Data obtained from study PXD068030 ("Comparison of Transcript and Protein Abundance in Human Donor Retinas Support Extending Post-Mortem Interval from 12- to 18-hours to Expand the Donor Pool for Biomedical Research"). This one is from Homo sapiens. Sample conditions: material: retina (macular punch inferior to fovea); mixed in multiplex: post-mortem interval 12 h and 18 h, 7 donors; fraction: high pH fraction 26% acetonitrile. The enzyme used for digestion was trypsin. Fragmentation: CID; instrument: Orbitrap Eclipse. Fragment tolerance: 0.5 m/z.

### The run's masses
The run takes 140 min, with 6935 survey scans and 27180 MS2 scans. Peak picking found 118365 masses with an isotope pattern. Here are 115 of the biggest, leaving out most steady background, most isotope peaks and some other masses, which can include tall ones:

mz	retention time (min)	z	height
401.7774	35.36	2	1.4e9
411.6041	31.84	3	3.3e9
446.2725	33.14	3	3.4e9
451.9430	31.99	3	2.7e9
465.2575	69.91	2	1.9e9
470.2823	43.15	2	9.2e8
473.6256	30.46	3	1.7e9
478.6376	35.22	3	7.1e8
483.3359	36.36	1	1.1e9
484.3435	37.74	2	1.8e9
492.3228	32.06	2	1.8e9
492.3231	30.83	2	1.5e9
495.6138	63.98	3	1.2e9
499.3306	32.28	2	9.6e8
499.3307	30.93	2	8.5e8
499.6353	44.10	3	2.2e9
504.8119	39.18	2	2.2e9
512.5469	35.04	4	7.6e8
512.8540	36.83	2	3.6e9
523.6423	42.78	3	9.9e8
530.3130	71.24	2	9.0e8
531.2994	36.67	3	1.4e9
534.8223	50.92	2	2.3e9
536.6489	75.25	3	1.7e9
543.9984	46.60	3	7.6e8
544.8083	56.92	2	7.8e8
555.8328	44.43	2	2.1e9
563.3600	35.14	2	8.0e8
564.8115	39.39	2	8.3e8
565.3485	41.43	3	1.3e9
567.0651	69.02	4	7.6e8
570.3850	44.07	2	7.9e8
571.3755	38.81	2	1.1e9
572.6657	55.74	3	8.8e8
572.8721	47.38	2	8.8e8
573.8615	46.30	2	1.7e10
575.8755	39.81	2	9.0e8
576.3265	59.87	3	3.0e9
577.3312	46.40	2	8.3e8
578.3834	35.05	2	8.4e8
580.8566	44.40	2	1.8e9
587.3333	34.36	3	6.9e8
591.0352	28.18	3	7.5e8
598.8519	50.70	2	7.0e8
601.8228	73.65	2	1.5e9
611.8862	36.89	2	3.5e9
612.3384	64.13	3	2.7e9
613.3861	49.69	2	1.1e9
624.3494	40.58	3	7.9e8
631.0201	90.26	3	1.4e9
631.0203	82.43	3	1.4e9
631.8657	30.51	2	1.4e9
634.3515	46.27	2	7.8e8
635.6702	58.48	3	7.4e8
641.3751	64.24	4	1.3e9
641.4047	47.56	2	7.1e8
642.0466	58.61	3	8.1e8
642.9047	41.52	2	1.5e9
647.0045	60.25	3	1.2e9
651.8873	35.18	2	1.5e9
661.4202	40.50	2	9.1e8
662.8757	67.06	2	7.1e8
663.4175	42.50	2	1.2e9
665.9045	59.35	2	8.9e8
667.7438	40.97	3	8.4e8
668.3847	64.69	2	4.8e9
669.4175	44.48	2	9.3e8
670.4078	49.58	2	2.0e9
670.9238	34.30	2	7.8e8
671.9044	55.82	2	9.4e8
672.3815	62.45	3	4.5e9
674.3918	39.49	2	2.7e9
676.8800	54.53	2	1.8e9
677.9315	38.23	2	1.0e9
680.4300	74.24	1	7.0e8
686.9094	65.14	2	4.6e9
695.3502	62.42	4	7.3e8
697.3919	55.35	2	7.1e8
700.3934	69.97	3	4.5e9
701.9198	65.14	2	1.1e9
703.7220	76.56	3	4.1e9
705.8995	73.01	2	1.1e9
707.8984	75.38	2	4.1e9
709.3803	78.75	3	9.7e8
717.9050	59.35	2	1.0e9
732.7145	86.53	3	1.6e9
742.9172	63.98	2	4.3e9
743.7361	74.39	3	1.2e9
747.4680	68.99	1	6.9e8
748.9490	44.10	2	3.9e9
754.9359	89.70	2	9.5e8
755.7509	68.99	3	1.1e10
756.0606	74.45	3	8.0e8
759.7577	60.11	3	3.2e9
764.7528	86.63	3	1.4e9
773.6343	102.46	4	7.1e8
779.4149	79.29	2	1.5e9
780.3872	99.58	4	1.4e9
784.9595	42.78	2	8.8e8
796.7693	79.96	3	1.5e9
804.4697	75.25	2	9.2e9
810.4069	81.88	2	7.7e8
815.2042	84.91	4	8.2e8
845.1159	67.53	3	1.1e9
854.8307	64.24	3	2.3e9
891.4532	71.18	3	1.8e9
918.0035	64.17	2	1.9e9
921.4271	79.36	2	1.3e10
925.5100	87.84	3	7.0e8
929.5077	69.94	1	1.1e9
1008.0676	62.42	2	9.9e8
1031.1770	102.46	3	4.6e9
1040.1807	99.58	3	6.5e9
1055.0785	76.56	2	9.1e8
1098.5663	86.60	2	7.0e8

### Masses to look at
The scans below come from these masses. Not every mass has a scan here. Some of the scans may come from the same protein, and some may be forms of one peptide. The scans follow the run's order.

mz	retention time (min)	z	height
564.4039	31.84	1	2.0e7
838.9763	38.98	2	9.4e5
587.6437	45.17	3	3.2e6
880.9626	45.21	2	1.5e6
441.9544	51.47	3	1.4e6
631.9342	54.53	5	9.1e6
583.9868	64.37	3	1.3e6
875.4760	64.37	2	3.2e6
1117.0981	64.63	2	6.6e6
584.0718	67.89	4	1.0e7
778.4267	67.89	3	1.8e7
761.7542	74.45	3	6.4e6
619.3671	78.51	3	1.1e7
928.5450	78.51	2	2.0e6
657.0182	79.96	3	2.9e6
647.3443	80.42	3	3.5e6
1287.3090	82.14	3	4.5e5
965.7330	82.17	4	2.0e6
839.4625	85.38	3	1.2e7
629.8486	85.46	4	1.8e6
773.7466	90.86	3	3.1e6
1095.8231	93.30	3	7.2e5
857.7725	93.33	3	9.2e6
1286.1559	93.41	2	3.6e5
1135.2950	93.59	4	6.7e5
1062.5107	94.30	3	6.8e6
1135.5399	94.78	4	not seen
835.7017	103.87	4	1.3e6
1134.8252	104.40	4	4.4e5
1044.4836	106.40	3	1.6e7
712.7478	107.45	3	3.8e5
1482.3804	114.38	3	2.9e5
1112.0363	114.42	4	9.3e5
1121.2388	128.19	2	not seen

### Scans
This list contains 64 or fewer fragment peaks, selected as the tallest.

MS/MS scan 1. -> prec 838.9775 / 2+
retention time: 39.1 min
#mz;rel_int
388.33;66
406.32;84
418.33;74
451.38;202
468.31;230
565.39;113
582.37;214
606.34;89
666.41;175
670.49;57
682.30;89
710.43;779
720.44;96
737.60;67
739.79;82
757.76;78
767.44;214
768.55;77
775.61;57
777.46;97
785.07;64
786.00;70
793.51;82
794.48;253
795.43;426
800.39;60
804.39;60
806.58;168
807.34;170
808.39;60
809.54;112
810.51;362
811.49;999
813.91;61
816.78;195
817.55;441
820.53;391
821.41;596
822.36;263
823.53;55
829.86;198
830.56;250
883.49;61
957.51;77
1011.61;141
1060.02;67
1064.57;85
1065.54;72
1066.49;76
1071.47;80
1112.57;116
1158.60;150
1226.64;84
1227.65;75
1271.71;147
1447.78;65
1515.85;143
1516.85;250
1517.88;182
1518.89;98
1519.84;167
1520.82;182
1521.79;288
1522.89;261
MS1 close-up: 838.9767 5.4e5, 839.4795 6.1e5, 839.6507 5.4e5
Proposed peptide: [TMTpro]-TLSNYQTNK[TMTpro] (prob. 99%)
Protein: Cystatin-B (CSTB, P04080)
Identified fragments: 451.38 is y1; 565.39 is y2; 666.41 is y3; 794.48 is y4; 957.51 is y5; 1071.47 is y6; 1158.60 is y7; 1271.71 is y8; 406.32 is b1; 606.34 is b3; 720.44 is b4; 883.49 is b5; 1011.61 is b6; 1112.57 is b7; 1226.64 is b8; 777.46 is y4-17; 829.86 is parent-18^2; 1227.65 is b8 iso1

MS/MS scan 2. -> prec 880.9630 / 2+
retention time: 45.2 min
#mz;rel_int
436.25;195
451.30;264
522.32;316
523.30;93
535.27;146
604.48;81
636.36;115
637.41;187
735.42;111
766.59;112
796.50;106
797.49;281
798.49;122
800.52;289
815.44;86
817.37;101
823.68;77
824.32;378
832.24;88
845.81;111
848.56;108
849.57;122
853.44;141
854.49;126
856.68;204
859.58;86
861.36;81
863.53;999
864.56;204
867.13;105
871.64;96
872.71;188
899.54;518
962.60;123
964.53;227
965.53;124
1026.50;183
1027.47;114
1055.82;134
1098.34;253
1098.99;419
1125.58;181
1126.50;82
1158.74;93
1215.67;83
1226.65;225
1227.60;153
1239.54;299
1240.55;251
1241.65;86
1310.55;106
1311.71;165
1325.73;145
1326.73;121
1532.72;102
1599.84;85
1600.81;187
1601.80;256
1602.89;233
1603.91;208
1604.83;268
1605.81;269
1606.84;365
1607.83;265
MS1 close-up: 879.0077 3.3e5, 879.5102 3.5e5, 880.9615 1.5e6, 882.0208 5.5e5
Proposed peptide: [TMTpro]-MVTVNDC[Carbamidomethyl]DAK[TMTpro] (prob. 99%)
Protein: Sodium- and chloride-dependent GABA transporter 3 (SLC6A11, P48066)
Identified fragments: 451.30 is y1; 522.32 is y2; 637.41 is y3; 797.49 is y4; 1026.50 is y6; 1125.58 is y7; 1226.65 is y8; 1325.73 is y9; 436.25 is b1; 535.27 is b2; 636.36 is b3; 735.42 is b4; 849.57 is b5; 964.53 is b6; 1239.54 is b8; 1310.55 is b9; 523.30 is y2 iso1; 798.49 is y4 iso1; 965.53 is b6 iso1; 1027.47 is y6 iso1; 1126.50 is y7 iso1; 1227.60 is y8 iso1; 1240.55 is b8 iso1; 1326.73 is y9 iso1

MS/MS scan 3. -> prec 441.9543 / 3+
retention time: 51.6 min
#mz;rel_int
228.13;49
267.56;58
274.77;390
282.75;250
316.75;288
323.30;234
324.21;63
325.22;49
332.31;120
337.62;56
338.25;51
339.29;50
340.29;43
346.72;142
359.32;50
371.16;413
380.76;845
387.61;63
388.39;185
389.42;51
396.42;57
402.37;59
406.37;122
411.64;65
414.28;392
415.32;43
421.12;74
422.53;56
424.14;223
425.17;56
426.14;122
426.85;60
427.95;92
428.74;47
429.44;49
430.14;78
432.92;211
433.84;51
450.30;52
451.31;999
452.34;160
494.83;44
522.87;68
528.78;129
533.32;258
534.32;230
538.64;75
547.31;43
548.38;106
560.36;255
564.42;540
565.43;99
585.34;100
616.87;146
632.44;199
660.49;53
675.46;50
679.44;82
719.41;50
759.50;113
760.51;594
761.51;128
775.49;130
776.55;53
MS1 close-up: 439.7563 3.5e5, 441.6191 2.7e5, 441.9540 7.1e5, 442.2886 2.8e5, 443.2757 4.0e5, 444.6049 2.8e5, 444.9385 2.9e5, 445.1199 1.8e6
Proposed peptide: [TMTpro]-TPGSLLK[TMTpro] (prob. 90%); alternatively [TMTpro]-ASTPVLK[TMTpro] (prob. 10%)
Identified fragments for the leading candidate: 451.31 is y1; 564.42 is y2; 282.75 is y2^2; 406.37 is b1; 560.36 is b3; 760.51 is b5; 380.76 is b5^2; 660.49 is y3-17; 452.34 is y1 iso1; 565.43 is y2 iso1; 761.51 is b5 iso1

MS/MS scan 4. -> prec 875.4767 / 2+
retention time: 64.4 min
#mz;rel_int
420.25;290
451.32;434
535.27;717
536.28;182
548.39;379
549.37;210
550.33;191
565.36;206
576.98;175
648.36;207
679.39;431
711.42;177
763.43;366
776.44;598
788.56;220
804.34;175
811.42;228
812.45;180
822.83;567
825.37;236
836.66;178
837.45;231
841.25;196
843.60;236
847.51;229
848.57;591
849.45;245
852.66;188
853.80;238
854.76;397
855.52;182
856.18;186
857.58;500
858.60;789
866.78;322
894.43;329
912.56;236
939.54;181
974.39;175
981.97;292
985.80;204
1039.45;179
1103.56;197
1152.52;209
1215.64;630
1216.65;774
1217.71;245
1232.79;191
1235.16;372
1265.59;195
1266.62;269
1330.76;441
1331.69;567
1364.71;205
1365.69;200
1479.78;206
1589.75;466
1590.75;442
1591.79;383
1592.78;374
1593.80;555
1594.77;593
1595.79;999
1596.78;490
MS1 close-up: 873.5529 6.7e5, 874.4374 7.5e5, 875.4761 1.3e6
Proposed peptide: [TMTpro]-DDLYNNLIVNPR (prob. 90%)
Protein: Arginase-2, mitochondrial (ARG2, P78540)
Identified fragments: 711.42 is y6; 825.37 is y7; 939.54 is y8; 1215.64 is y10; 1330.76 is y11; 420.25 is b1; 535.27 is b2; 648.36 is b3; 811.42 is b4; 1039.45 is b6; 1152.52 is b7; 1265.59 is b8; 1364.71 is b9; 866.78 is parent-18^2; 536.28 is b2 iso1; 1365.69 is b9 iso1

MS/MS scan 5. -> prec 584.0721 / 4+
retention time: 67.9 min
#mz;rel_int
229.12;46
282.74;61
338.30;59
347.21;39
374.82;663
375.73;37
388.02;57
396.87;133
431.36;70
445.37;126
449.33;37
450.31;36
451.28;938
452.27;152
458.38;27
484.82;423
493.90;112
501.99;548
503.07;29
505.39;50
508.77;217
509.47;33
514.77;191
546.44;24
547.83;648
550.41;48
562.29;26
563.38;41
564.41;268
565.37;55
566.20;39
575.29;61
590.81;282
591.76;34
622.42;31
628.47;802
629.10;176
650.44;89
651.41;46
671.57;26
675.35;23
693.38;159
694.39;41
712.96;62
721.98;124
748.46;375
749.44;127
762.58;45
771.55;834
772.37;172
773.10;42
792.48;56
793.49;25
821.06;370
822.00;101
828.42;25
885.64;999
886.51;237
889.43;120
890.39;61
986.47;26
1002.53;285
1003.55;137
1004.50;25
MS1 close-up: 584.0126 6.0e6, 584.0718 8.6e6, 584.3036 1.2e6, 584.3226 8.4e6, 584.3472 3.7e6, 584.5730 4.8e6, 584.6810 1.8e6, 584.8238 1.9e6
Proposed peptide: [TMTpro]-FRDEELSC[Carbamidomethyl]TVVELK[TMTpro] (prob. 99%)
Protein: Alpha-1-antichymotrypsin (SERPINA3, P01011)
Identified fragments: 451.28 is y1; 564.41 is y2; 693.38 is y3; 792.48 is y4; 396.87 is y4^2; 547.83 is b6^2; 721.98 is b9^2; 771.55 is b10^2; 821.06 is b11^2; 885.64 is b12^2; 546.44 is y2-18; 675.35 is y3-18; 565.37 is y2 iso1; 694.39 is y3 iso1; 793.49 is y4 iso1

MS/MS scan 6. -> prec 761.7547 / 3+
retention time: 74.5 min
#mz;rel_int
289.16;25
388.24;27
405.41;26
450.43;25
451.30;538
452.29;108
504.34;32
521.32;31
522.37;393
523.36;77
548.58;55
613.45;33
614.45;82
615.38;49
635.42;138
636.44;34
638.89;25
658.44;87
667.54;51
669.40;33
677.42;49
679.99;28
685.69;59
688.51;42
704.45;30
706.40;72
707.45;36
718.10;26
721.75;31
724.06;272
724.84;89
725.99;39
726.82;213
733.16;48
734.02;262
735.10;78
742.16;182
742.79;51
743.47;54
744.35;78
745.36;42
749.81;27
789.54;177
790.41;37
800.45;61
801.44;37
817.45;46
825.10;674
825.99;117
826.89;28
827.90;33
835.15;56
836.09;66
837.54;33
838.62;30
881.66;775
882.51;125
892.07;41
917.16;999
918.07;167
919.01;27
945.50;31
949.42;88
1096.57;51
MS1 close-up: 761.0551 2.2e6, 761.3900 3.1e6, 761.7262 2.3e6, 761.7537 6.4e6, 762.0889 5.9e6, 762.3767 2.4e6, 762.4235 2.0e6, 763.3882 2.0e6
Proposed peptide: [TMTpro]-AAAGELQEDSGLMALAK[TMTpro] (prob. 99%)
Protein: EF-hand domain-containing protein D1 (EFHD1, Q9BUP0)
Identified fragments: 451.30 is y1; 522.37 is y2; 635.42 is y3; 706.40 is y4; 837.54 is y5; 734.02 is y11^2; 704.45 is b5; 817.45 is b6; 945.50 is b7; 724.06 is b12^2; 789.54 is b13^2; 825.10 is b14^2; 881.66 is b15^2; 917.16 is b16^2; 658.44 is b11-18^2; 452.29 is y1 iso1; 523.36 is y2 iso1; 636.44 is y3 iso1; 707.45 is y4 iso1

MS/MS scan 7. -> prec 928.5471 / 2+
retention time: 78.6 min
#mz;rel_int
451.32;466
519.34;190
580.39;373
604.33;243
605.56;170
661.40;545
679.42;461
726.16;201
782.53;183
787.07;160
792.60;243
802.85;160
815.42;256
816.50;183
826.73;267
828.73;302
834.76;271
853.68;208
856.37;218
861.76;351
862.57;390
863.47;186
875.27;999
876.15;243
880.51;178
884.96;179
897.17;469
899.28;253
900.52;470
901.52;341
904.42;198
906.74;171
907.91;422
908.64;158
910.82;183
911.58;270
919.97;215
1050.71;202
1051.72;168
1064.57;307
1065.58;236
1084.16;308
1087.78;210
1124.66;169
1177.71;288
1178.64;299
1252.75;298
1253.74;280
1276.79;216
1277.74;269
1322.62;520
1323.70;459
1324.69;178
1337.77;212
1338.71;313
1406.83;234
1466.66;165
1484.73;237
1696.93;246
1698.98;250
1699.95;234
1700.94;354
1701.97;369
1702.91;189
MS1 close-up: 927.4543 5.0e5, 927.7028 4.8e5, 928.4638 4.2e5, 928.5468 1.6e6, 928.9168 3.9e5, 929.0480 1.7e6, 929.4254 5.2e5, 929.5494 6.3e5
Proposed peptide: [TMTpro]-TISSLEEIVEK[TMTpro] (prob. 99%)
Protein: Transmembrane protein 192 (TMEM192, Q8IY95)
Identified fragments: 451.32 is y1; 580.39 is y2; 679.42 is y3; 792.60 is y4; 1050.71 is y6; 1337.77 is y9; 726.16 is y10^2; 519.34 is b2; 1064.57 is b7; 1177.71 is b8; 1276.79 is b9; 661.40 is y3-18; 1051.72 is y6 iso1; 1065.58 is b7 iso1

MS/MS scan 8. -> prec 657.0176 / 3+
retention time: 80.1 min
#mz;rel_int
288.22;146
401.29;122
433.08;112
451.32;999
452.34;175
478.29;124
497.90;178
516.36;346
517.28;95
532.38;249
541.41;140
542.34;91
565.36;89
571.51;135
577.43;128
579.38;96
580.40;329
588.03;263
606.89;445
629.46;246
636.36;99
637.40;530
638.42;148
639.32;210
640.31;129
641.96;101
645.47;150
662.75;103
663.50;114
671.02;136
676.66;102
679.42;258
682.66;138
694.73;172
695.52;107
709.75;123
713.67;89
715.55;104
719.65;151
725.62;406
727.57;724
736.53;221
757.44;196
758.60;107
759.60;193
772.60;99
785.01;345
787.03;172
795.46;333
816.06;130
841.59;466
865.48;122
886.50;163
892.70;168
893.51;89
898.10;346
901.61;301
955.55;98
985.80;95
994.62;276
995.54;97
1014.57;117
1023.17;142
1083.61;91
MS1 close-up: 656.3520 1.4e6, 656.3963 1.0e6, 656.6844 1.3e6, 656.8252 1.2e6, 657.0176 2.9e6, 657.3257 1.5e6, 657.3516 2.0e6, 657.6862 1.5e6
Proposed peptide: [TMTpro]-LFTEC[Carbamidomethyl]QEQLDILR (prob. 99%)
Protein: Protein HIRA (HIRA, P54198)
Identified fragments: 288.22 is y2; 401.29 is y3; 516.36 is y4; 629.46 is y5; 757.44 is y6; 886.50 is y7; 1014.57 is y8; 588.03 is y9^2; 565.36 is b2; 795.46 is b4; 955.55 is b5; 1083.61 is b6; 606.89 is b7^2; 671.02 is b8^2; 727.57 is b9^2; 785.01 is b10^2; 841.59 is b11^2; 898.10 is b12^2; 517.28 is y4 iso1; 758.60 is y6 iso1

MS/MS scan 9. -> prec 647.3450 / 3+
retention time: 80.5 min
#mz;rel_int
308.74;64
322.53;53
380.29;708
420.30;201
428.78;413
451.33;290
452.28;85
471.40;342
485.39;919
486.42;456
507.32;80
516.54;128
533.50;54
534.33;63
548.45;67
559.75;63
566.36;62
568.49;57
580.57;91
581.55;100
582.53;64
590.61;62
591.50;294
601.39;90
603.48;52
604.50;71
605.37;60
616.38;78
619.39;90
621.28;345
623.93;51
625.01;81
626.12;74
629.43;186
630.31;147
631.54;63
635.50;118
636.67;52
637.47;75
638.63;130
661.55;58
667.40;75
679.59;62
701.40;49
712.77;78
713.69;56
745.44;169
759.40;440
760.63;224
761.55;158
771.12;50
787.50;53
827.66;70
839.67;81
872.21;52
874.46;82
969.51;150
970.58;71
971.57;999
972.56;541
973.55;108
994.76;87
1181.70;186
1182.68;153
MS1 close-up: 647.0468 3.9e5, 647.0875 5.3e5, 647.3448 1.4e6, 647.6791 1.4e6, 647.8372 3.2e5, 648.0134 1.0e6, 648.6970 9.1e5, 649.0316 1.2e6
Proposed peptide: [TMTpro]-DSHDPLPSWAELLR (prob. 99%)
Protein: Pre-B-cell leukemia transcription factor-interacting protein 1 (PBXIP1, Q96AQ6)
Identified fragments: 601.39 is y5; 787.50 is y6; 874.46 is y7; 971.57 is y8; 1181.70 is y10; 591.50 is y10^2; 420.30 is b1; 507.32 is b2; 759.40 is b4; 380.29 is b4^2; 428.78 is b5^2; 969.51 is b6; 485.39 is b6^2; 616.38 is a3; 970.58 is b6 iso1; 972.56 is y8 iso1; 1182.68 is y10 iso1

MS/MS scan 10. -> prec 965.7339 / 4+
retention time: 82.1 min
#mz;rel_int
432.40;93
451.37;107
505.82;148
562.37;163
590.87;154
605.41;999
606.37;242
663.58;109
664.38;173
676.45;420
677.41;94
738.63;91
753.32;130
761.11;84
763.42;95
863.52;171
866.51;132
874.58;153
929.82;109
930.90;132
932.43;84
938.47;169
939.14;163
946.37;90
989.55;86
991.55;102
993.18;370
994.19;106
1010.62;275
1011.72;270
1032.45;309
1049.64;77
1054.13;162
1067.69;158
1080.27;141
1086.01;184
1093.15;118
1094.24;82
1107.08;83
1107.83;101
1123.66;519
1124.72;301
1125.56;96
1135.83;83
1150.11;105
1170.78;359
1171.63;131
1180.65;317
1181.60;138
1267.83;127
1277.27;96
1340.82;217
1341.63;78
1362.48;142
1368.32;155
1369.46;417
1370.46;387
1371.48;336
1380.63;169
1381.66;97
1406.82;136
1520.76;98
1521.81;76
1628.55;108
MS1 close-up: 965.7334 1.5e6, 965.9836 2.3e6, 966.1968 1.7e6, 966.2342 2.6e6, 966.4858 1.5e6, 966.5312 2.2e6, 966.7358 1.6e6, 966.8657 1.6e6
Proposed peptide: [TMTpro]-NSSAQAFLGPENPEEPYLDGINYNC[Carbamidomethyl]VAPGK[TMTpro] (prob. 99%)
Protein: Structural maintenance of chromosomes protein 1A (SMC1A, Q14683)
Identified fragments: 451.37 is y1; 605.41 is y3; 676.45 is y4; 1049.64 is y7; 993.18 is y15^2; 1170.78 is y18^2; 1340.82 is y21^2; 1369.46 is y22^2; 664.38 is b4; 863.52 is b6; 432.40 is b6^2; 1010.62 is b7; 1123.66 is b8; 1180.65 is b9; 1406.82 is b11; 1520.76 is b12; 938.47 is b15^2; 1267.83 is b21^2; 1628.55 is b27^2; 606.37 is y3 iso1; 677.41 is y4 iso1; 1124.72 is b8 iso1; 1181.60 is b9 iso1; 1521.81 is b12 iso1

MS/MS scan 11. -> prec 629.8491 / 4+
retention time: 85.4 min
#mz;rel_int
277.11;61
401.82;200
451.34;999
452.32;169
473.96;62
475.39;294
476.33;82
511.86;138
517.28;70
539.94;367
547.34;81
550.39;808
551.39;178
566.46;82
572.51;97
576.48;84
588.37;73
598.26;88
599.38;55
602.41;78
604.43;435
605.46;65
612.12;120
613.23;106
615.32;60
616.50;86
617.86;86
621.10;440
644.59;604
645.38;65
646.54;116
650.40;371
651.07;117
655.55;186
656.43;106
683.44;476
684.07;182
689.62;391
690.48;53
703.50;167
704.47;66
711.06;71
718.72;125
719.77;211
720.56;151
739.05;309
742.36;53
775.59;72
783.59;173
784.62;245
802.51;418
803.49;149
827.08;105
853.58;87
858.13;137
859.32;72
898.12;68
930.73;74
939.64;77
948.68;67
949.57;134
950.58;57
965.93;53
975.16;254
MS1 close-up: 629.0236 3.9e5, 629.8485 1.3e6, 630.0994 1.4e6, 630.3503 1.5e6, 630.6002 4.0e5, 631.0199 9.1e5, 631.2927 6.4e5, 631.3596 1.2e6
Proposed peptide: [TMTpro]-AVLDVFEEGTEASAATAVK[TMTpro] (prob. 99%)
Protein: Alpha-1-antichymotrypsin (SERPINA3, P01011)
Identified fragments: 451.34 is y1; 550.39 is y2; 511.86 is y8^2; 576.48 is y9^2; 655.55 is y11^2; 719.77 is y12^2; 784.62 is y13^2; 858.13 is y14^2; 475.39 is b2; 588.37 is b3; 703.50 is b4; 802.51 is b5; 949.57 is b6; 539.94 is b7^2; 683.44 is b10^2; 783.59 is b12^2; 827.08 is b13^2; 898.12 is b15^2; 948.68 is b16^2; 646.54 is y11-18^2; 711.06 is y12-18^2; 739.05 is b11-18^2; 853.58 is b14-18^2; 939.64 is b16-18^2; 975.16 is b17-18^2; 604.43 is y3-17 or b8^2; 452.32 is y1 iso1; 476.33 is b2 iso1; 551.39 is y2 iso1; 803.49 is b5 iso1; 950.58 is b6 iso1

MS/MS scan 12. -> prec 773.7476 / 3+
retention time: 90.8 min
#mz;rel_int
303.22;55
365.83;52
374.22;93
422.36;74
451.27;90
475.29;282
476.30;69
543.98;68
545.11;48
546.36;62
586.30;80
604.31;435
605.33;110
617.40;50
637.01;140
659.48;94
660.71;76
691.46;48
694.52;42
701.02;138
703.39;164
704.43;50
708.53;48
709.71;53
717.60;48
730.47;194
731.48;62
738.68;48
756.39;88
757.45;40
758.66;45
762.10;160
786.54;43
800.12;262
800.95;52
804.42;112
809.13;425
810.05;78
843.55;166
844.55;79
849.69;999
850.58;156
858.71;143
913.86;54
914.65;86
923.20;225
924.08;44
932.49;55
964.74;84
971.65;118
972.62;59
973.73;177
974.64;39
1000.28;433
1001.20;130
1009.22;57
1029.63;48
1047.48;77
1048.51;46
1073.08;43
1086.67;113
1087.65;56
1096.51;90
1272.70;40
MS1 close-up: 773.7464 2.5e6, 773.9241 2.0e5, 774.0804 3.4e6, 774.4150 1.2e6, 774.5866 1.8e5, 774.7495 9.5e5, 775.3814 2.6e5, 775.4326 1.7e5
Proposed peptide: [TMTpro]-LQLALQDWDQTVETAQR (prob. 99%)
Protein: Tetratricopeptide repeat protein 21B (TTC21B, Q7Z4L5)
Identified fragments: 303.22 is y2; 374.22 is y3; 475.29 is y4; 604.31 is y5; 703.39 is y6; 804.42 is y7; 932.49 is y8; 1047.48 is y9; 617.40 is y10^2; 546.36 is b2; 659.48 is b3; 730.47 is b4; 843.55 is b5; 971.65 is b6; 1086.67 is b7; 1272.70 is b8; 637.01 is b8^2; 694.52 is b9^2; 758.66 is b10^2; 809.13 is b11^2; 858.71 is b12^2; 923.20 is b13^2; 973.73 is b14^2; 1009.22 is b15^2; 1073.08 is b16^2; 586.30 is y5-18; 800.12 is b11-18^2; 849.69 is b12-18^2; 964.74 is b14-18^2; 1000.28 is b15-18^2; 476.30 is y4 iso1; 605.33 is y5 iso1; 704.43 is y6 iso1; 731.48 is b4 iso1; 844.55 is b5 iso1; 972.62 is b6 iso1; 1048.51 is y9 iso1; 1087.65 is b7 iso1

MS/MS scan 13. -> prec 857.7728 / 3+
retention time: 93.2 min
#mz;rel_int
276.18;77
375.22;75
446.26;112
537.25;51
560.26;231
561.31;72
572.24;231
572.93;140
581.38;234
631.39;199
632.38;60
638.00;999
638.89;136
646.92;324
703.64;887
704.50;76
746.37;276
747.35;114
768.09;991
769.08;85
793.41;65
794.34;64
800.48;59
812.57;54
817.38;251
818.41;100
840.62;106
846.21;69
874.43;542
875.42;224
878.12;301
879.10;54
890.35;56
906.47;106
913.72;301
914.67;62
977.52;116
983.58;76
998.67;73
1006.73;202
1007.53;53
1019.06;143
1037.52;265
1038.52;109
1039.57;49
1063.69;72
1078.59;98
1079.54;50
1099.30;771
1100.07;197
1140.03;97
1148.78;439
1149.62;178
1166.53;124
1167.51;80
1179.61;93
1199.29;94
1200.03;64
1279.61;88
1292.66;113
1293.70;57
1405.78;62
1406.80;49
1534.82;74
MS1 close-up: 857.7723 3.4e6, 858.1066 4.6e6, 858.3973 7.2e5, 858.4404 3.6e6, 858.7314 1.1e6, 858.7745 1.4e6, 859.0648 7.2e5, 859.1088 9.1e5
Proposed peptide: [TMTpro]-NQMDIATTLLEYGADANAVTR (prob. 99%)
Protein: Ankyrin-3 (ANK3, Q12955)
Identified fragments: 276.18 is y2; 375.22 is y3; 446.26 is y4; 560.26 is y5; 631.39 is y6; 746.37 is y7; 817.38 is y8; 874.43 is y9; 1037.52 is y10; 1166.53 is y11; 1279.61 is y12; 793.41 is b4; 906.47 is b5; 977.52 is b6; 1078.59 is b7; 1179.61 is b8; 1292.66 is b9; 646.92 is b9^2; 1405.78 is b10; 703.64 is b10^2; 1534.82 is b11; 768.09 is b11^2; 878.12 is b13^2; 913.72 is b14^2; 1006.73 is b16^2; 1063.69 is b17^2; 1099.30 is b18^2; 1148.78 is b19^2; 1199.29 is b20^2; 800.48 is y8-17; 840.62 is b12-18^2; 1140.03 is b19-18^2 or b19-17^2; 561.31 is y5 iso1; 632.38 is y6 iso1; 818.41 is y8 iso1; 875.42 is y9 iso1; 1038.52 is y10 iso1; 1079.54 is b7 iso1; 1167.51 is y11 iso1; 1293.70 is b9 iso1; 1406.80 is b10 iso1

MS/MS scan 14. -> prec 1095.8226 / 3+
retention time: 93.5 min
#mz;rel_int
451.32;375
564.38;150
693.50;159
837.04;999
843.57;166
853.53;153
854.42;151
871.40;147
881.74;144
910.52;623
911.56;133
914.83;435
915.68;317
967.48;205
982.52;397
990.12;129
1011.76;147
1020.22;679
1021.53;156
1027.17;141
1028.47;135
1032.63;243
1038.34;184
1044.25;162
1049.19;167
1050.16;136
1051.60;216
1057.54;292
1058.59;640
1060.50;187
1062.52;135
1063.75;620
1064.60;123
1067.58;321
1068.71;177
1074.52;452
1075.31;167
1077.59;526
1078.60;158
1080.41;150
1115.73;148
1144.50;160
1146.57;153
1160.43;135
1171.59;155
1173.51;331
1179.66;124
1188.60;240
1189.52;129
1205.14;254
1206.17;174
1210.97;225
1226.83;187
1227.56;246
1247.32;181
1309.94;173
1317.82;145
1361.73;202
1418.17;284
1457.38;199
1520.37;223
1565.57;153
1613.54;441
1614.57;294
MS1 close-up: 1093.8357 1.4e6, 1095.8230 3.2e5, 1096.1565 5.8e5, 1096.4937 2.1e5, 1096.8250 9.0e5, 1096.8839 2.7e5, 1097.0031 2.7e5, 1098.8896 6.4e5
Proposed peptide: [Acetyl]-MEDSM[Oxidation]DM[Oxidation]DMSPLRPQNYLFGC[Carbamidomethyl]ELK[TMTpro] (prob. 40%); alternatively [Acetyl]-MEDSM[Oxidation]DMDM[Oxidation]SPLRPQNYLFGC[Carbamidomethyl]ELK[TMTpro] (prob. 20%); alternatively [Acetyl]-M[Oxidation]EDSMDM[Oxidation]DMSPLRPQNYLFGC[Carbamidomethyl]ELK[TMTpro] (prob. 15%); alternatively [Acetyl]-M[Oxidation]EDSM[Oxidation]DMDMSPLRPQNYLFGC[Carbamidomethyl]ELK[TMTpro] (prob. 10%); alternatively anything else (prob. 15%)
Protein: Nucleophosmin (NPM1, P06748)
Identified fragments for the leading candidate: 451.32 is y1; 564.38 is y2; 693.50 is y3; 853.53 is y4; 910.52 is y5; 1057.54 is y6; 837.04 is y11^2; 914.83 is y12^2; 1020.22 is y14^2; 1063.75 is y15^2; 1317.82 is y19^2; 1038.34 is y23^3; 1160.43 is b9; 1247.32 is b10; 1457.38 is b12; 1613.54 is b13; 1058.59 is b17^2; 1188.60 is b19^2; 1361.73 is b22^2; 1418.17 is b23^2; 1179.66 is b19-18^2; 911.56 is y5 iso1; 1614.57 is b13 iso1

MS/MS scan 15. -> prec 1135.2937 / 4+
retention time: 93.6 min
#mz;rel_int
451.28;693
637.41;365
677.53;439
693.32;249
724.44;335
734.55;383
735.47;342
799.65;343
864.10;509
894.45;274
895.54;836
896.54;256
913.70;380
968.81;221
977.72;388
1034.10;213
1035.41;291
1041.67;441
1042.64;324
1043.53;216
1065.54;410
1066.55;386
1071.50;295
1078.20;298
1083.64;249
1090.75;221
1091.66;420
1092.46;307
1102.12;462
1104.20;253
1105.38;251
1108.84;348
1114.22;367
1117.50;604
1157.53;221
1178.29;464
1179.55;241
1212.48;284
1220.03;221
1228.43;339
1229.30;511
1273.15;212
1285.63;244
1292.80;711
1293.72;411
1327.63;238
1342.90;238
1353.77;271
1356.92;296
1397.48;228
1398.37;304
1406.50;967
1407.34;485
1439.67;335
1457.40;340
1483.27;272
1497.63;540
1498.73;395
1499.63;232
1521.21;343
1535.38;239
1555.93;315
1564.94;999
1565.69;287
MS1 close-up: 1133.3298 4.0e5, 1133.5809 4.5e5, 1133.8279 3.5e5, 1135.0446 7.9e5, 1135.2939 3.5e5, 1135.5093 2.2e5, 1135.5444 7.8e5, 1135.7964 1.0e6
Proposed peptide: [TMTpro]-VC[Carbamidomethyl]GLC[Carbamidomethyl]GNFDGIQNNDLTSSNLQVEEDPVDFGNSWK[TMTpro] at M+1 (prob. 60%); alternatively [TMTpro]-VC[Carbamidomethyl]GLC[Carbamidomethyl]GNFDGIQNN[Deamidated]DLTSSNLQVEEDPVDFGNSWK[TMTpro] (prob. 10%); alternatively [TMTpro]-VC[Carbamidomethyl]GLC[Carbamidomethyl]GNFDGIQN[Deamidated]NDLTSSNLQVEEDPVDFGNSWK[TMTpro] (prob. 10%); alternatively [TMTpro]-VC[Carbamidomethyl]GLC[Carbamidomethyl]GN[Deamidated]FDGIQNNDLTSSNLQVEEDPVDFGNSWK[TMTpro] (prob. 5%); alternatively anything else (prob. 15%)
Protein: von Willebrand factor (VWF, P04275)
Identified fragments for the leading candidate: 451.28 is y1; 637.41 is y2; 724.44 is y3; 895.54 is y5; 1157.53 is y7; 1353.77 is y9; 677.53 is y9^2; 799.65 is y11^2; 864.10 is y12^2; 913.70 is y13^2; 977.72 is y14^2; 1034.10 is y15^2; 1178.29 is y18^2; 1228.43 is y19^2; 1285.63 is y20^2; 1342.90 is y21^2; 1521.21 is y24^2; 734.55 is b4; 894.45 is b5; 1065.54 is b7; 1212.48 is b8; 1327.63 is b9; 1497.63 is b11; 1292.80 is b21^2; 1356.92 is b22^2; 1406.50 is b23^2; 1535.38 is b25^2; 896.54 is y5 iso1; 1498.73 is b11 iso1

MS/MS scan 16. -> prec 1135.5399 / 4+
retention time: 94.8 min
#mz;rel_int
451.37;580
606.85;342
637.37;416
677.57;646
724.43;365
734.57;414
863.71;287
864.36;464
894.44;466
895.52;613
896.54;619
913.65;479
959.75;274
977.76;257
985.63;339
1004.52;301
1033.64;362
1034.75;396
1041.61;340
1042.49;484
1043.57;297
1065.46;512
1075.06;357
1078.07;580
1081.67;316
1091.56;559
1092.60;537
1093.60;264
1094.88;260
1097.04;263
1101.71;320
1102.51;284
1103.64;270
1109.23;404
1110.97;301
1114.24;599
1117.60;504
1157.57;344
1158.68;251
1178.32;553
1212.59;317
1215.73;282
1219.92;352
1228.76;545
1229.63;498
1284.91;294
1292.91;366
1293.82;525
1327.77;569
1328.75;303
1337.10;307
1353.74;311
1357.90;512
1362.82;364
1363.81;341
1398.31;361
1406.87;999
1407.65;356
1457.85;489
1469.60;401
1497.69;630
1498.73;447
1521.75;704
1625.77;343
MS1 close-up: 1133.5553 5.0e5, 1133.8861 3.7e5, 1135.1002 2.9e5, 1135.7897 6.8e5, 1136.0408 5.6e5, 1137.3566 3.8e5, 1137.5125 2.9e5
Proposed peptide: [TMTpro]-VC[Carbamidomethyl]GLC[Carbamidomethyl]GNFDGIQNN[Deamidated]DLTSSNLQVEEDPVDFGNSWK[TMTpro] at M+1 (prob. 35%); alternatively [TMTpro]-VC[Carbamidomethyl]GLC[Carbamidomethyl]GNFDGIQN[Deamidated]NDLTSSNLQVEEDPVDFGNSWK[TMTpro] at M+1 (prob. 30%); alternatively [TMTpro]-VC[Carbamidomethyl]GLC[Carbamidomethyl]GNFDGIQNNDLTSSN[Deamidated]LQVEEDPVDFGNSWK[TMTpro] at M+1 (prob. 10%); alternatively [TMTpro]-VC[Carbamidomethyl]GLC[Carbamidomethyl]GNFDGIQ[Deamidated]NNDLTSSNLQVEEDPVDFGNSWK[TMTpro] at M+1 (prob. 5%); alternatively anything else (prob. 20%)
Protein: von Willebrand factor (VWF, P04275), if the peptide is right
Identified fragments for the leading candidate: 451.37 is y1; 637.37 is y2; 724.43 is y3; 895.52 is y5; 1042.49 is y6; 1157.57 is y7; 1353.74 is y9; 977.76 is y14^2; 1178.32 is y18^2; 1228.76 is y19^2; 894.44 is b5; 1065.46 is b7; 1212.59 is b8; 1497.69 is b11; 1625.77 is b12; 1406.87 is b23^2; 1284.91 is y20^2 or b21-17^2; 1043.57 is y6 iso1; 1158.68 is y7 iso1; 1498.73 is b11 iso1

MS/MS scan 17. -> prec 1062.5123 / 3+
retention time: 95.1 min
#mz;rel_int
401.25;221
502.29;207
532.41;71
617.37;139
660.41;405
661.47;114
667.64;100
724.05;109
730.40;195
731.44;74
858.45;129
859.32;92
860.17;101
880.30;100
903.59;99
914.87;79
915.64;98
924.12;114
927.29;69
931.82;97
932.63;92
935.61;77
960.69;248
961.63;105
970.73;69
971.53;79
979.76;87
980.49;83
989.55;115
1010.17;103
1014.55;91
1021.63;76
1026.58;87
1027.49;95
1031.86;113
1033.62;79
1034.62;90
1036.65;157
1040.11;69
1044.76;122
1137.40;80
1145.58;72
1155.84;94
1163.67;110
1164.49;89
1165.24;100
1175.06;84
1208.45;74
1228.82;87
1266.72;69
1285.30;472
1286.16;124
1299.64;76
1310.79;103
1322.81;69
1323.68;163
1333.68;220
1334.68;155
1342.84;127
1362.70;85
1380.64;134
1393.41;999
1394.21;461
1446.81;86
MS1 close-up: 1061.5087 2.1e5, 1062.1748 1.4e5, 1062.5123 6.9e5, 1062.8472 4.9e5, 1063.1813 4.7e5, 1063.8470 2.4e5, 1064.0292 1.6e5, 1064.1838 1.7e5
Proposed peptide: [TMTpro]-AGVQPGTFDGVLMDLGC[Carbamidomethyl]SSMQLDTPER (prob. 99%)
Protein: 12S rRNA N(4)-cytidine methyltransferase METTL15 (METTL15, A6NJ78) (or a close relative)
Identified fragments: 401.25 is y3; 502.29 is y4; 617.37 is y5; 730.40 is y6; 858.45 is y7; 989.55 is y8; 1163.67 is y10; 1323.68 is y11; 1380.64 is y12; 927.29 is y16^2; 532.41 is b3; 660.41 is b4; 915.64 is b7; 1446.81 is b12; 903.59 is b15^2; 1228.82 is b21^2; 1285.30 is b22^2; 1342.84 is b23^2; 1393.41 is b24^2; 971.53 is y8-18; 1145.58 is y10-18; 1034.62 is a8; 1333.68 is b11 or b23-18^2; 661.47 is b4 iso1; 731.44 is y6 iso1; 1164.49 is y10 iso1

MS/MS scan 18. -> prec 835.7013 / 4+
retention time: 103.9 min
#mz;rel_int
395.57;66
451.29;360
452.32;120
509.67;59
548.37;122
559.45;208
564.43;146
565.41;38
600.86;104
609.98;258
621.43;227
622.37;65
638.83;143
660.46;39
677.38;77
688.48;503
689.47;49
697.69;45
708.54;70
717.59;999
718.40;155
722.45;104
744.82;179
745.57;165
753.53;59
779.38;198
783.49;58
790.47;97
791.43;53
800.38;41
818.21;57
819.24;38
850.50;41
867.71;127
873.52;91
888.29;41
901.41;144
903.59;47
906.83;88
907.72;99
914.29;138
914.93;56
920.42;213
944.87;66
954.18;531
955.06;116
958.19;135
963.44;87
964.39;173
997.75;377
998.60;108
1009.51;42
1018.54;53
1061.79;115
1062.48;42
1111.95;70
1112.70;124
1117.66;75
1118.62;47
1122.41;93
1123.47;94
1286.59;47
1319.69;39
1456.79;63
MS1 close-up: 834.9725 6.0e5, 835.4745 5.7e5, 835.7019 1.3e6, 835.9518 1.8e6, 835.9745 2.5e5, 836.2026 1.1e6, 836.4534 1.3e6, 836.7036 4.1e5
Proposed peptide: [TMTpro]-ASDVLLDVTQSPGDGSGLMLEEVTGLK[TMTpro] (prob. 99%)
Protein: ATPase family gene 2 protein homolog A (AFG2A, Q8NB90)
Identified fragments: 451.29 is y1; 564.43 is y2; 621.43 is y3; 722.45 is y4; 954.18 is y16^2; 997.75 is y17^2; 1061.79 is y18^2; 1111.95 is y19^2; 677.38 is b4; 790.47 is b5; 903.59 is b6; 1018.54 is b7; 1117.66 is b8; 559.45 is b8^2; 609.98 is b9^2; 717.59 is b11^2; 914.93 is b16-18^2; 452.32 is y1 iso1; 565.41 is y2 iso1; 622.37 is y3 iso1; 791.43 is b5 iso1; 1118.62 is b8 iso1

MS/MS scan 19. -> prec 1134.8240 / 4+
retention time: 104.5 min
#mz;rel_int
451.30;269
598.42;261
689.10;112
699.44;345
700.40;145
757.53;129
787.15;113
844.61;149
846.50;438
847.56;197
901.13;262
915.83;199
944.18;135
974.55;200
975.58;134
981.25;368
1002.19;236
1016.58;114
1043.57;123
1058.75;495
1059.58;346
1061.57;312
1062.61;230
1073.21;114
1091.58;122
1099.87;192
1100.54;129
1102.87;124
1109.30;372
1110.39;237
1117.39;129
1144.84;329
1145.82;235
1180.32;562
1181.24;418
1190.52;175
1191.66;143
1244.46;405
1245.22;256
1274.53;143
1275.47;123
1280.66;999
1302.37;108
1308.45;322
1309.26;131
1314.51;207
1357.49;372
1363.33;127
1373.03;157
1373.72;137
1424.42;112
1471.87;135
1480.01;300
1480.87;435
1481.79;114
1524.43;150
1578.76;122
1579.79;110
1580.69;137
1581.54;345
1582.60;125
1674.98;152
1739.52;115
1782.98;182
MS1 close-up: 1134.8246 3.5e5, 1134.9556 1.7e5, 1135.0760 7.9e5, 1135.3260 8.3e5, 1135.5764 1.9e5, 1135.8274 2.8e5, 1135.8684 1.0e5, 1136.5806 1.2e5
Proposed peptide: [TMTpro]-EALK[TMTpro]DEYDDLSDLTAAQQETLSDWESQFTFK[TMTpro] (prob. 99%)
Protein: Membrane-associated progesterone receptor component 1 (PGRMC1, O00264)
Identified fragments: 451.30 is y1; 598.42 is y2; 699.44 is y3; 846.50 is y4; 974.55 is y5; 1061.57 is y6; 1190.52 is y7; 689.10 is y8^2; 1578.76 is y10; 787.15 is b8^2; 844.61 is b9^2; 901.13 is b10^2; 1002.19 is b12^2; 1058.75 is b13^2; 1109.30 is b14^2; 1144.84 is b15^2; 1180.32 is b16^2; 1244.46 is b17^2; 1308.45 is b18^2; 1373.03 is b19^2; 1480.01 is b21^2; 1580.69 is b23^2; 1043.57 is y6-18; 1782.98 is b10-18; 700.40 is y3 iso1; 847.56 is y4 iso1; 975.58 is y5 iso1; 1062.61 is y6 iso1; 1191.66 is y7 iso1; 1579.79 is y10 iso1

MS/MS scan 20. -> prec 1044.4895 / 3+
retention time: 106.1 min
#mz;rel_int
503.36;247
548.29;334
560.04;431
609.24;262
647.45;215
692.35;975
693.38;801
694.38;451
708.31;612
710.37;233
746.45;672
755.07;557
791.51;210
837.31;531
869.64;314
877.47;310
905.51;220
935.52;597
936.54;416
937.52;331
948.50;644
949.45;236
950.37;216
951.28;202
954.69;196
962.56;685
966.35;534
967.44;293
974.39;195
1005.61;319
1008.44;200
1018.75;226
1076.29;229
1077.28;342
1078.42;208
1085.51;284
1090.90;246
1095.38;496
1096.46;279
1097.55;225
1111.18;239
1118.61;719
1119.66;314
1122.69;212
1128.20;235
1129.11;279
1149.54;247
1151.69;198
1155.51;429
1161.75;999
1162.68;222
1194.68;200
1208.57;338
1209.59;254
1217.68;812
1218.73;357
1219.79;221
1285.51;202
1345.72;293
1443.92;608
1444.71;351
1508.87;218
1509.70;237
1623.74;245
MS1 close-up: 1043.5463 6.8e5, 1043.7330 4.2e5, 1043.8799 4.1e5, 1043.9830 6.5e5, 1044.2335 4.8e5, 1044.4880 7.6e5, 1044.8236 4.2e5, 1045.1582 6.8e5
Proposed peptide: [TMTpro]-GADVVMAGIVQYNDWLEEEC[Carbamidomethyl]GNMAR (prob. 99%)
Protein: Probable phospholipid-transporting ATPase IIA (ATP9A, O75110)
Identified fragments: 708.31 is y6; 837.31 is y7; 966.35 is y8; 1095.38 is y9; 1208.57 is y10; 1509.70 is y12; 1623.74 is y13; 1128.20 is y19^2; 647.45 is b4; 746.45 is b5; 877.47 is b6; 948.50 is b7; 1005.61 is b8; 503.36 is b8^2; 1118.61 is b9; 1217.68 is b10; 1345.72 is b11; 1508.87 is b12; 755.07 is b12^2; 869.64 is b14^2; 962.56 is b15^2; 1443.92 is b23^2; 548.29 is y5 or b3; 949.45 is b7 iso1; 967.44 is y8 iso1; 1096.46 is y9 iso1; 1119.66 is b9 iso1; 1209.59 is y10 iso1; 1218.73 is b10 iso1

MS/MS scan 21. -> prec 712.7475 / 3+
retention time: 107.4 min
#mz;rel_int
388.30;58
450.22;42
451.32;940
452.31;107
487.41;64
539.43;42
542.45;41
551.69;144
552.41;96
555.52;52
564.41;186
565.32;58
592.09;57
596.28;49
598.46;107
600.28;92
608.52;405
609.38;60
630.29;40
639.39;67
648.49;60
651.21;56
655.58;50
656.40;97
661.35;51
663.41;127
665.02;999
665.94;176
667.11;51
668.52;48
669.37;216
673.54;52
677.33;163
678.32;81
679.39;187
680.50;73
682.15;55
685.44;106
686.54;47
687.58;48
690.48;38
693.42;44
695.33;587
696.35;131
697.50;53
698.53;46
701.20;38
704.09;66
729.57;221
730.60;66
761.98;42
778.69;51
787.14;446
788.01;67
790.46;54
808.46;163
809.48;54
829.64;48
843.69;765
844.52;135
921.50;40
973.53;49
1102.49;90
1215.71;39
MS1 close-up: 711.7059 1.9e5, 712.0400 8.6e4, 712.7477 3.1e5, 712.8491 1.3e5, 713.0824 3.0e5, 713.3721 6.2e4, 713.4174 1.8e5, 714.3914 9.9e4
Proposed peptide: [TMTpro]-ESPELLELIEDLK[TMTpro] (prob. 99%)
Protein: Something about silencing protein 10 (UTP3, Q9NQZ2)
Identified fragments: 451.32 is y1; 564.41 is y2; 679.39 is y3; 808.46 is y4; 921.50 is y5; 695.33 is y9^2; 973.53 is b6; 487.41 is b6^2; 1102.49 is b7; 551.69 is b7^2; 1215.71 is b8; 608.52 is b8^2; 665.02 is b9^2; 729.57 is b10^2; 787.14 is b11^2; 843.69 is b12^2; 790.46 is y4-18; 600.28 is b3-18; 452.31 is y1 iso1; 565.32 is y2 iso1; 680.50 is y3 iso1; 809.48 is y4 iso1

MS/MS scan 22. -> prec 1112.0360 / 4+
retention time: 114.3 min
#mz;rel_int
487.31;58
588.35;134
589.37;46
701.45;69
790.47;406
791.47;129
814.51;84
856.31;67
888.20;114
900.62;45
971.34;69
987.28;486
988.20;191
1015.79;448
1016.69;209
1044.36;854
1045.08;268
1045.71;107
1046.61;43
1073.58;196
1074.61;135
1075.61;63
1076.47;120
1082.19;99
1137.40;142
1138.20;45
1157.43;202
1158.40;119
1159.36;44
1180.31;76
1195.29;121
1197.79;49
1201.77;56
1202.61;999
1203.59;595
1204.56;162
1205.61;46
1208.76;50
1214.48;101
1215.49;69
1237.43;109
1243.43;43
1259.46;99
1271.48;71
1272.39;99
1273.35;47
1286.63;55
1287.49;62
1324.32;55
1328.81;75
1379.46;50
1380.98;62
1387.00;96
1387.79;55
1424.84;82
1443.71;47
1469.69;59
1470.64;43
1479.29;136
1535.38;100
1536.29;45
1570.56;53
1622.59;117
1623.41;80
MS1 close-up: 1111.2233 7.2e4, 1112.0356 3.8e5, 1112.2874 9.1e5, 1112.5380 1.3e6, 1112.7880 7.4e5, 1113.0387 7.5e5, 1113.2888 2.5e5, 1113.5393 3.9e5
Proposed peptide: [TMTpro]-LDQEPWEPGGQEEEEDGEGGPTPAYLSQATELITQALR (prob. 90%)
Protein: Sorting nexin-15 (SNX15, Q9NRS6)
Identified fragments: 487.31 is y4; 588.35 is y5; 701.45 is y6; 814.51 is y7; 888.20 is y16^2; 987.28 is y18^2; 1015.79 is y19^2; 1044.36 is y20^2; 1137.40 is y22^2; 1259.46 is y24^2; 1622.59 is y31^2; 790.47 is b4; 1073.58 is b6; 1202.61 is b7; 1208.76 is b19^2; 1237.43 is b20^2; 589.37 is y5 iso1; 791.47 is b4 iso1; 1074.61 is b6 iso1; 1203.59 is b7 iso1

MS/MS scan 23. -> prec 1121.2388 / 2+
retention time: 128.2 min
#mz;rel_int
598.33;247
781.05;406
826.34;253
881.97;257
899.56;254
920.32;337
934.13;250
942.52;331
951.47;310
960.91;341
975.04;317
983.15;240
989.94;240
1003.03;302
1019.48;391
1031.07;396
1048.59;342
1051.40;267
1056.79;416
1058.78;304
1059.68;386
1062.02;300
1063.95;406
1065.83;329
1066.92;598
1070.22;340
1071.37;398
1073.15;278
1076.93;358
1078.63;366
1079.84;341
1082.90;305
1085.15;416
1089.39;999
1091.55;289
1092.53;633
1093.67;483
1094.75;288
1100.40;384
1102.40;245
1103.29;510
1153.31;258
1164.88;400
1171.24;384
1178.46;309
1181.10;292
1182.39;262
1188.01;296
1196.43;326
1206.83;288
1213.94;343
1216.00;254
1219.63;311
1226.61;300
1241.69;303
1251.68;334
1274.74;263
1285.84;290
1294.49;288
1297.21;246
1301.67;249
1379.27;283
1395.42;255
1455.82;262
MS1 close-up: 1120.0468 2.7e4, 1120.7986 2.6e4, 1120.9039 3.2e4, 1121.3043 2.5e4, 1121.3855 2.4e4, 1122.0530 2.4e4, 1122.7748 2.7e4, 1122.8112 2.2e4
Proposed peptide: not identified

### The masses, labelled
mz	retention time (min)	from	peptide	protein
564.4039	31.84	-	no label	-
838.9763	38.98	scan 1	[TMTpro]-TLSNYQTNK[TMTpro]	CSTB
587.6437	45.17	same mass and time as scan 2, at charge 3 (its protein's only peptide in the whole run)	[TMTpro]-MVTVNDC[Carbamidomethyl]DAK[TMTpro]	SLC6A11 (rests on one peptide)
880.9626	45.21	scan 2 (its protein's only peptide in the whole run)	[TMTpro]-MVTVNDC[Carbamidomethyl]DAK[TMTpro]	SLC6A11 (rests on one peptide)
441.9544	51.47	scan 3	[TMTpro]-TPGSLLK[TMTpro]	-
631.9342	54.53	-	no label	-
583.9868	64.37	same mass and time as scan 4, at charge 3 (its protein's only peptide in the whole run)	[TMTpro]-DDLYNNLIVNPR	ARG2 (rests on one peptide)
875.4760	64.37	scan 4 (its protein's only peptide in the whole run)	[TMTpro]-DDLYNNLIVNPR	ARG2 (rests on one peptide)
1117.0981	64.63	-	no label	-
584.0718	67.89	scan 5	[TMTpro]-FRDEELSC[Carbamidomethyl]TVVELK[TMTpro]	SERPINA3
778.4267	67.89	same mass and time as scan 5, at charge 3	[TMTpro]-FRDEELSC[Carbamidomethyl]TVVELK[TMTpro]	SERPINA3
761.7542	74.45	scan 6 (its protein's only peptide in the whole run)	[TMTpro]-AAAGELQEDSGLMALAK[TMTpro]	EFHD1 (rests on one peptide)
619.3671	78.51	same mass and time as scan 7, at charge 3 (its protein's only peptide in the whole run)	[TMTpro]-TISSLEEIVEK[TMTpro]	TMEM192 (rests on one peptide)
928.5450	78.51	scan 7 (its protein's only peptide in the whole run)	[TMTpro]-TISSLEEIVEK[TMTpro]	TMEM192 (rests on one peptide)
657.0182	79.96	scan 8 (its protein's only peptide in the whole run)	[TMTpro]-LFTEC[Carbamidomethyl]QEQLDILR	HIRA (rests on one peptide)
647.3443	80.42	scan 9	[TMTpro]-DSHDPLPSWAELLR	PBXIP1
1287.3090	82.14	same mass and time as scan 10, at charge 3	[TMTpro]-NSSAQAFLGPENPEEPYLDGINYNC[Carbamidomethyl]VAPGK[TMTpro]	SMC1A
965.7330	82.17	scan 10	[TMTpro]-NSSAQAFLGPENPEEPYLDGINYNC[Carbamidomethyl]VAPGK[TMTpro]	SMC1A
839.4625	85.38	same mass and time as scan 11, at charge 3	[TMTpro]-AVLDVFEEGTEASAATAVK[TMTpro]	SERPINA3
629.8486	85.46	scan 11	[TMTpro]-AVLDVFEEGTEASAATAVK[TMTpro]	SERPINA3
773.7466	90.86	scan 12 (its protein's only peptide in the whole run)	[TMTpro]-LQLALQDWDQTVETAQR	TTC21B (rests on one peptide)
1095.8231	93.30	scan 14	[Acetyl]-MEDSM[Oxidation]DM[Oxidation]DMSPLRPQNYLFGC[Carbamidomethyl]ELK[TMTpro] (site uncertain)	NPM1
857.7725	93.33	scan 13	[TMTpro]-NQMDIATTLLEYGADANAVTR	ANK3
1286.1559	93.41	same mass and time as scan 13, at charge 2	[TMTpro]-NQMDIATTLLEYGADANAVTR	ANK3
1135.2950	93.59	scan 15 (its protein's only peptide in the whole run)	[TMTpro]-VC[Carbamidomethyl]GLC[Carbamidomethyl]GNFDGIQNNDLTSSNLQVEEDPVDFGNSWK[TMTpro] at M+1 (modification uncertain)	VWF (rests on one peptide)
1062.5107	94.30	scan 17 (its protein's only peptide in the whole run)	[TMTpro]-AGVQPGTFDGVLMDLGC[Carbamidomethyl]SSMQLDTPER	METTL15 (or a close relative) (rests on one peptide)
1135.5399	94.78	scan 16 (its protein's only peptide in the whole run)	[TMTpro]-VC[Carbamidomethyl]GLC[Carbamidomethyl]GNFDGIQNN[Deamidated]DLTSSNLQVEEDPVDFGNSWK[TMTpro] at M+1 (only a guess)	VWF, if the peptide is right (rests on one peptide)
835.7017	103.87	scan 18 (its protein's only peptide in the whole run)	[TMTpro]-ASDVLLDVTQSPGDGSGLMLEEVTGLK[TMTpro]	AFG2A (rests on one peptide)
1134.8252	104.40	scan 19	[TMTpro]-EALK[TMTpro]DEYDDLSDLTAAQQETLSDWESQFTFK[TMTpro]	PGRMC1
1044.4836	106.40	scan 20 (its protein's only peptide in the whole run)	[TMTpro]-GADVVMAGIVQYNDWLEEEC[Carbamidomethyl]GNMAR	ATP9A (rests on one peptide)
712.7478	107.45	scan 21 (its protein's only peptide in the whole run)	[TMTpro]-ESPELLELIEDLK[TMTpro]	UTP3 (rests on one peptide)
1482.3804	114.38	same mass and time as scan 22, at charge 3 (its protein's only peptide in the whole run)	[TMTpro]-LDQEPWEPGGQEEEEDGEGGPTPAYLSQATELITQALR	SNX15 (rests on one peptide)
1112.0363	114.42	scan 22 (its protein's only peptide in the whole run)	[TMTpro]-LDQEPWEPGGQEEEEDGEGGPTPAYLSQATELITQALR	SNX15 (rests on one peptide)
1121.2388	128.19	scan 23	no label	-

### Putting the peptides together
- Scans 5 and 11: 2 peptides of Alpha-1-antichymotrypsin (SERPINA3, P01011). These scans cover residues 254-267 and 361-379 of its 423 residues.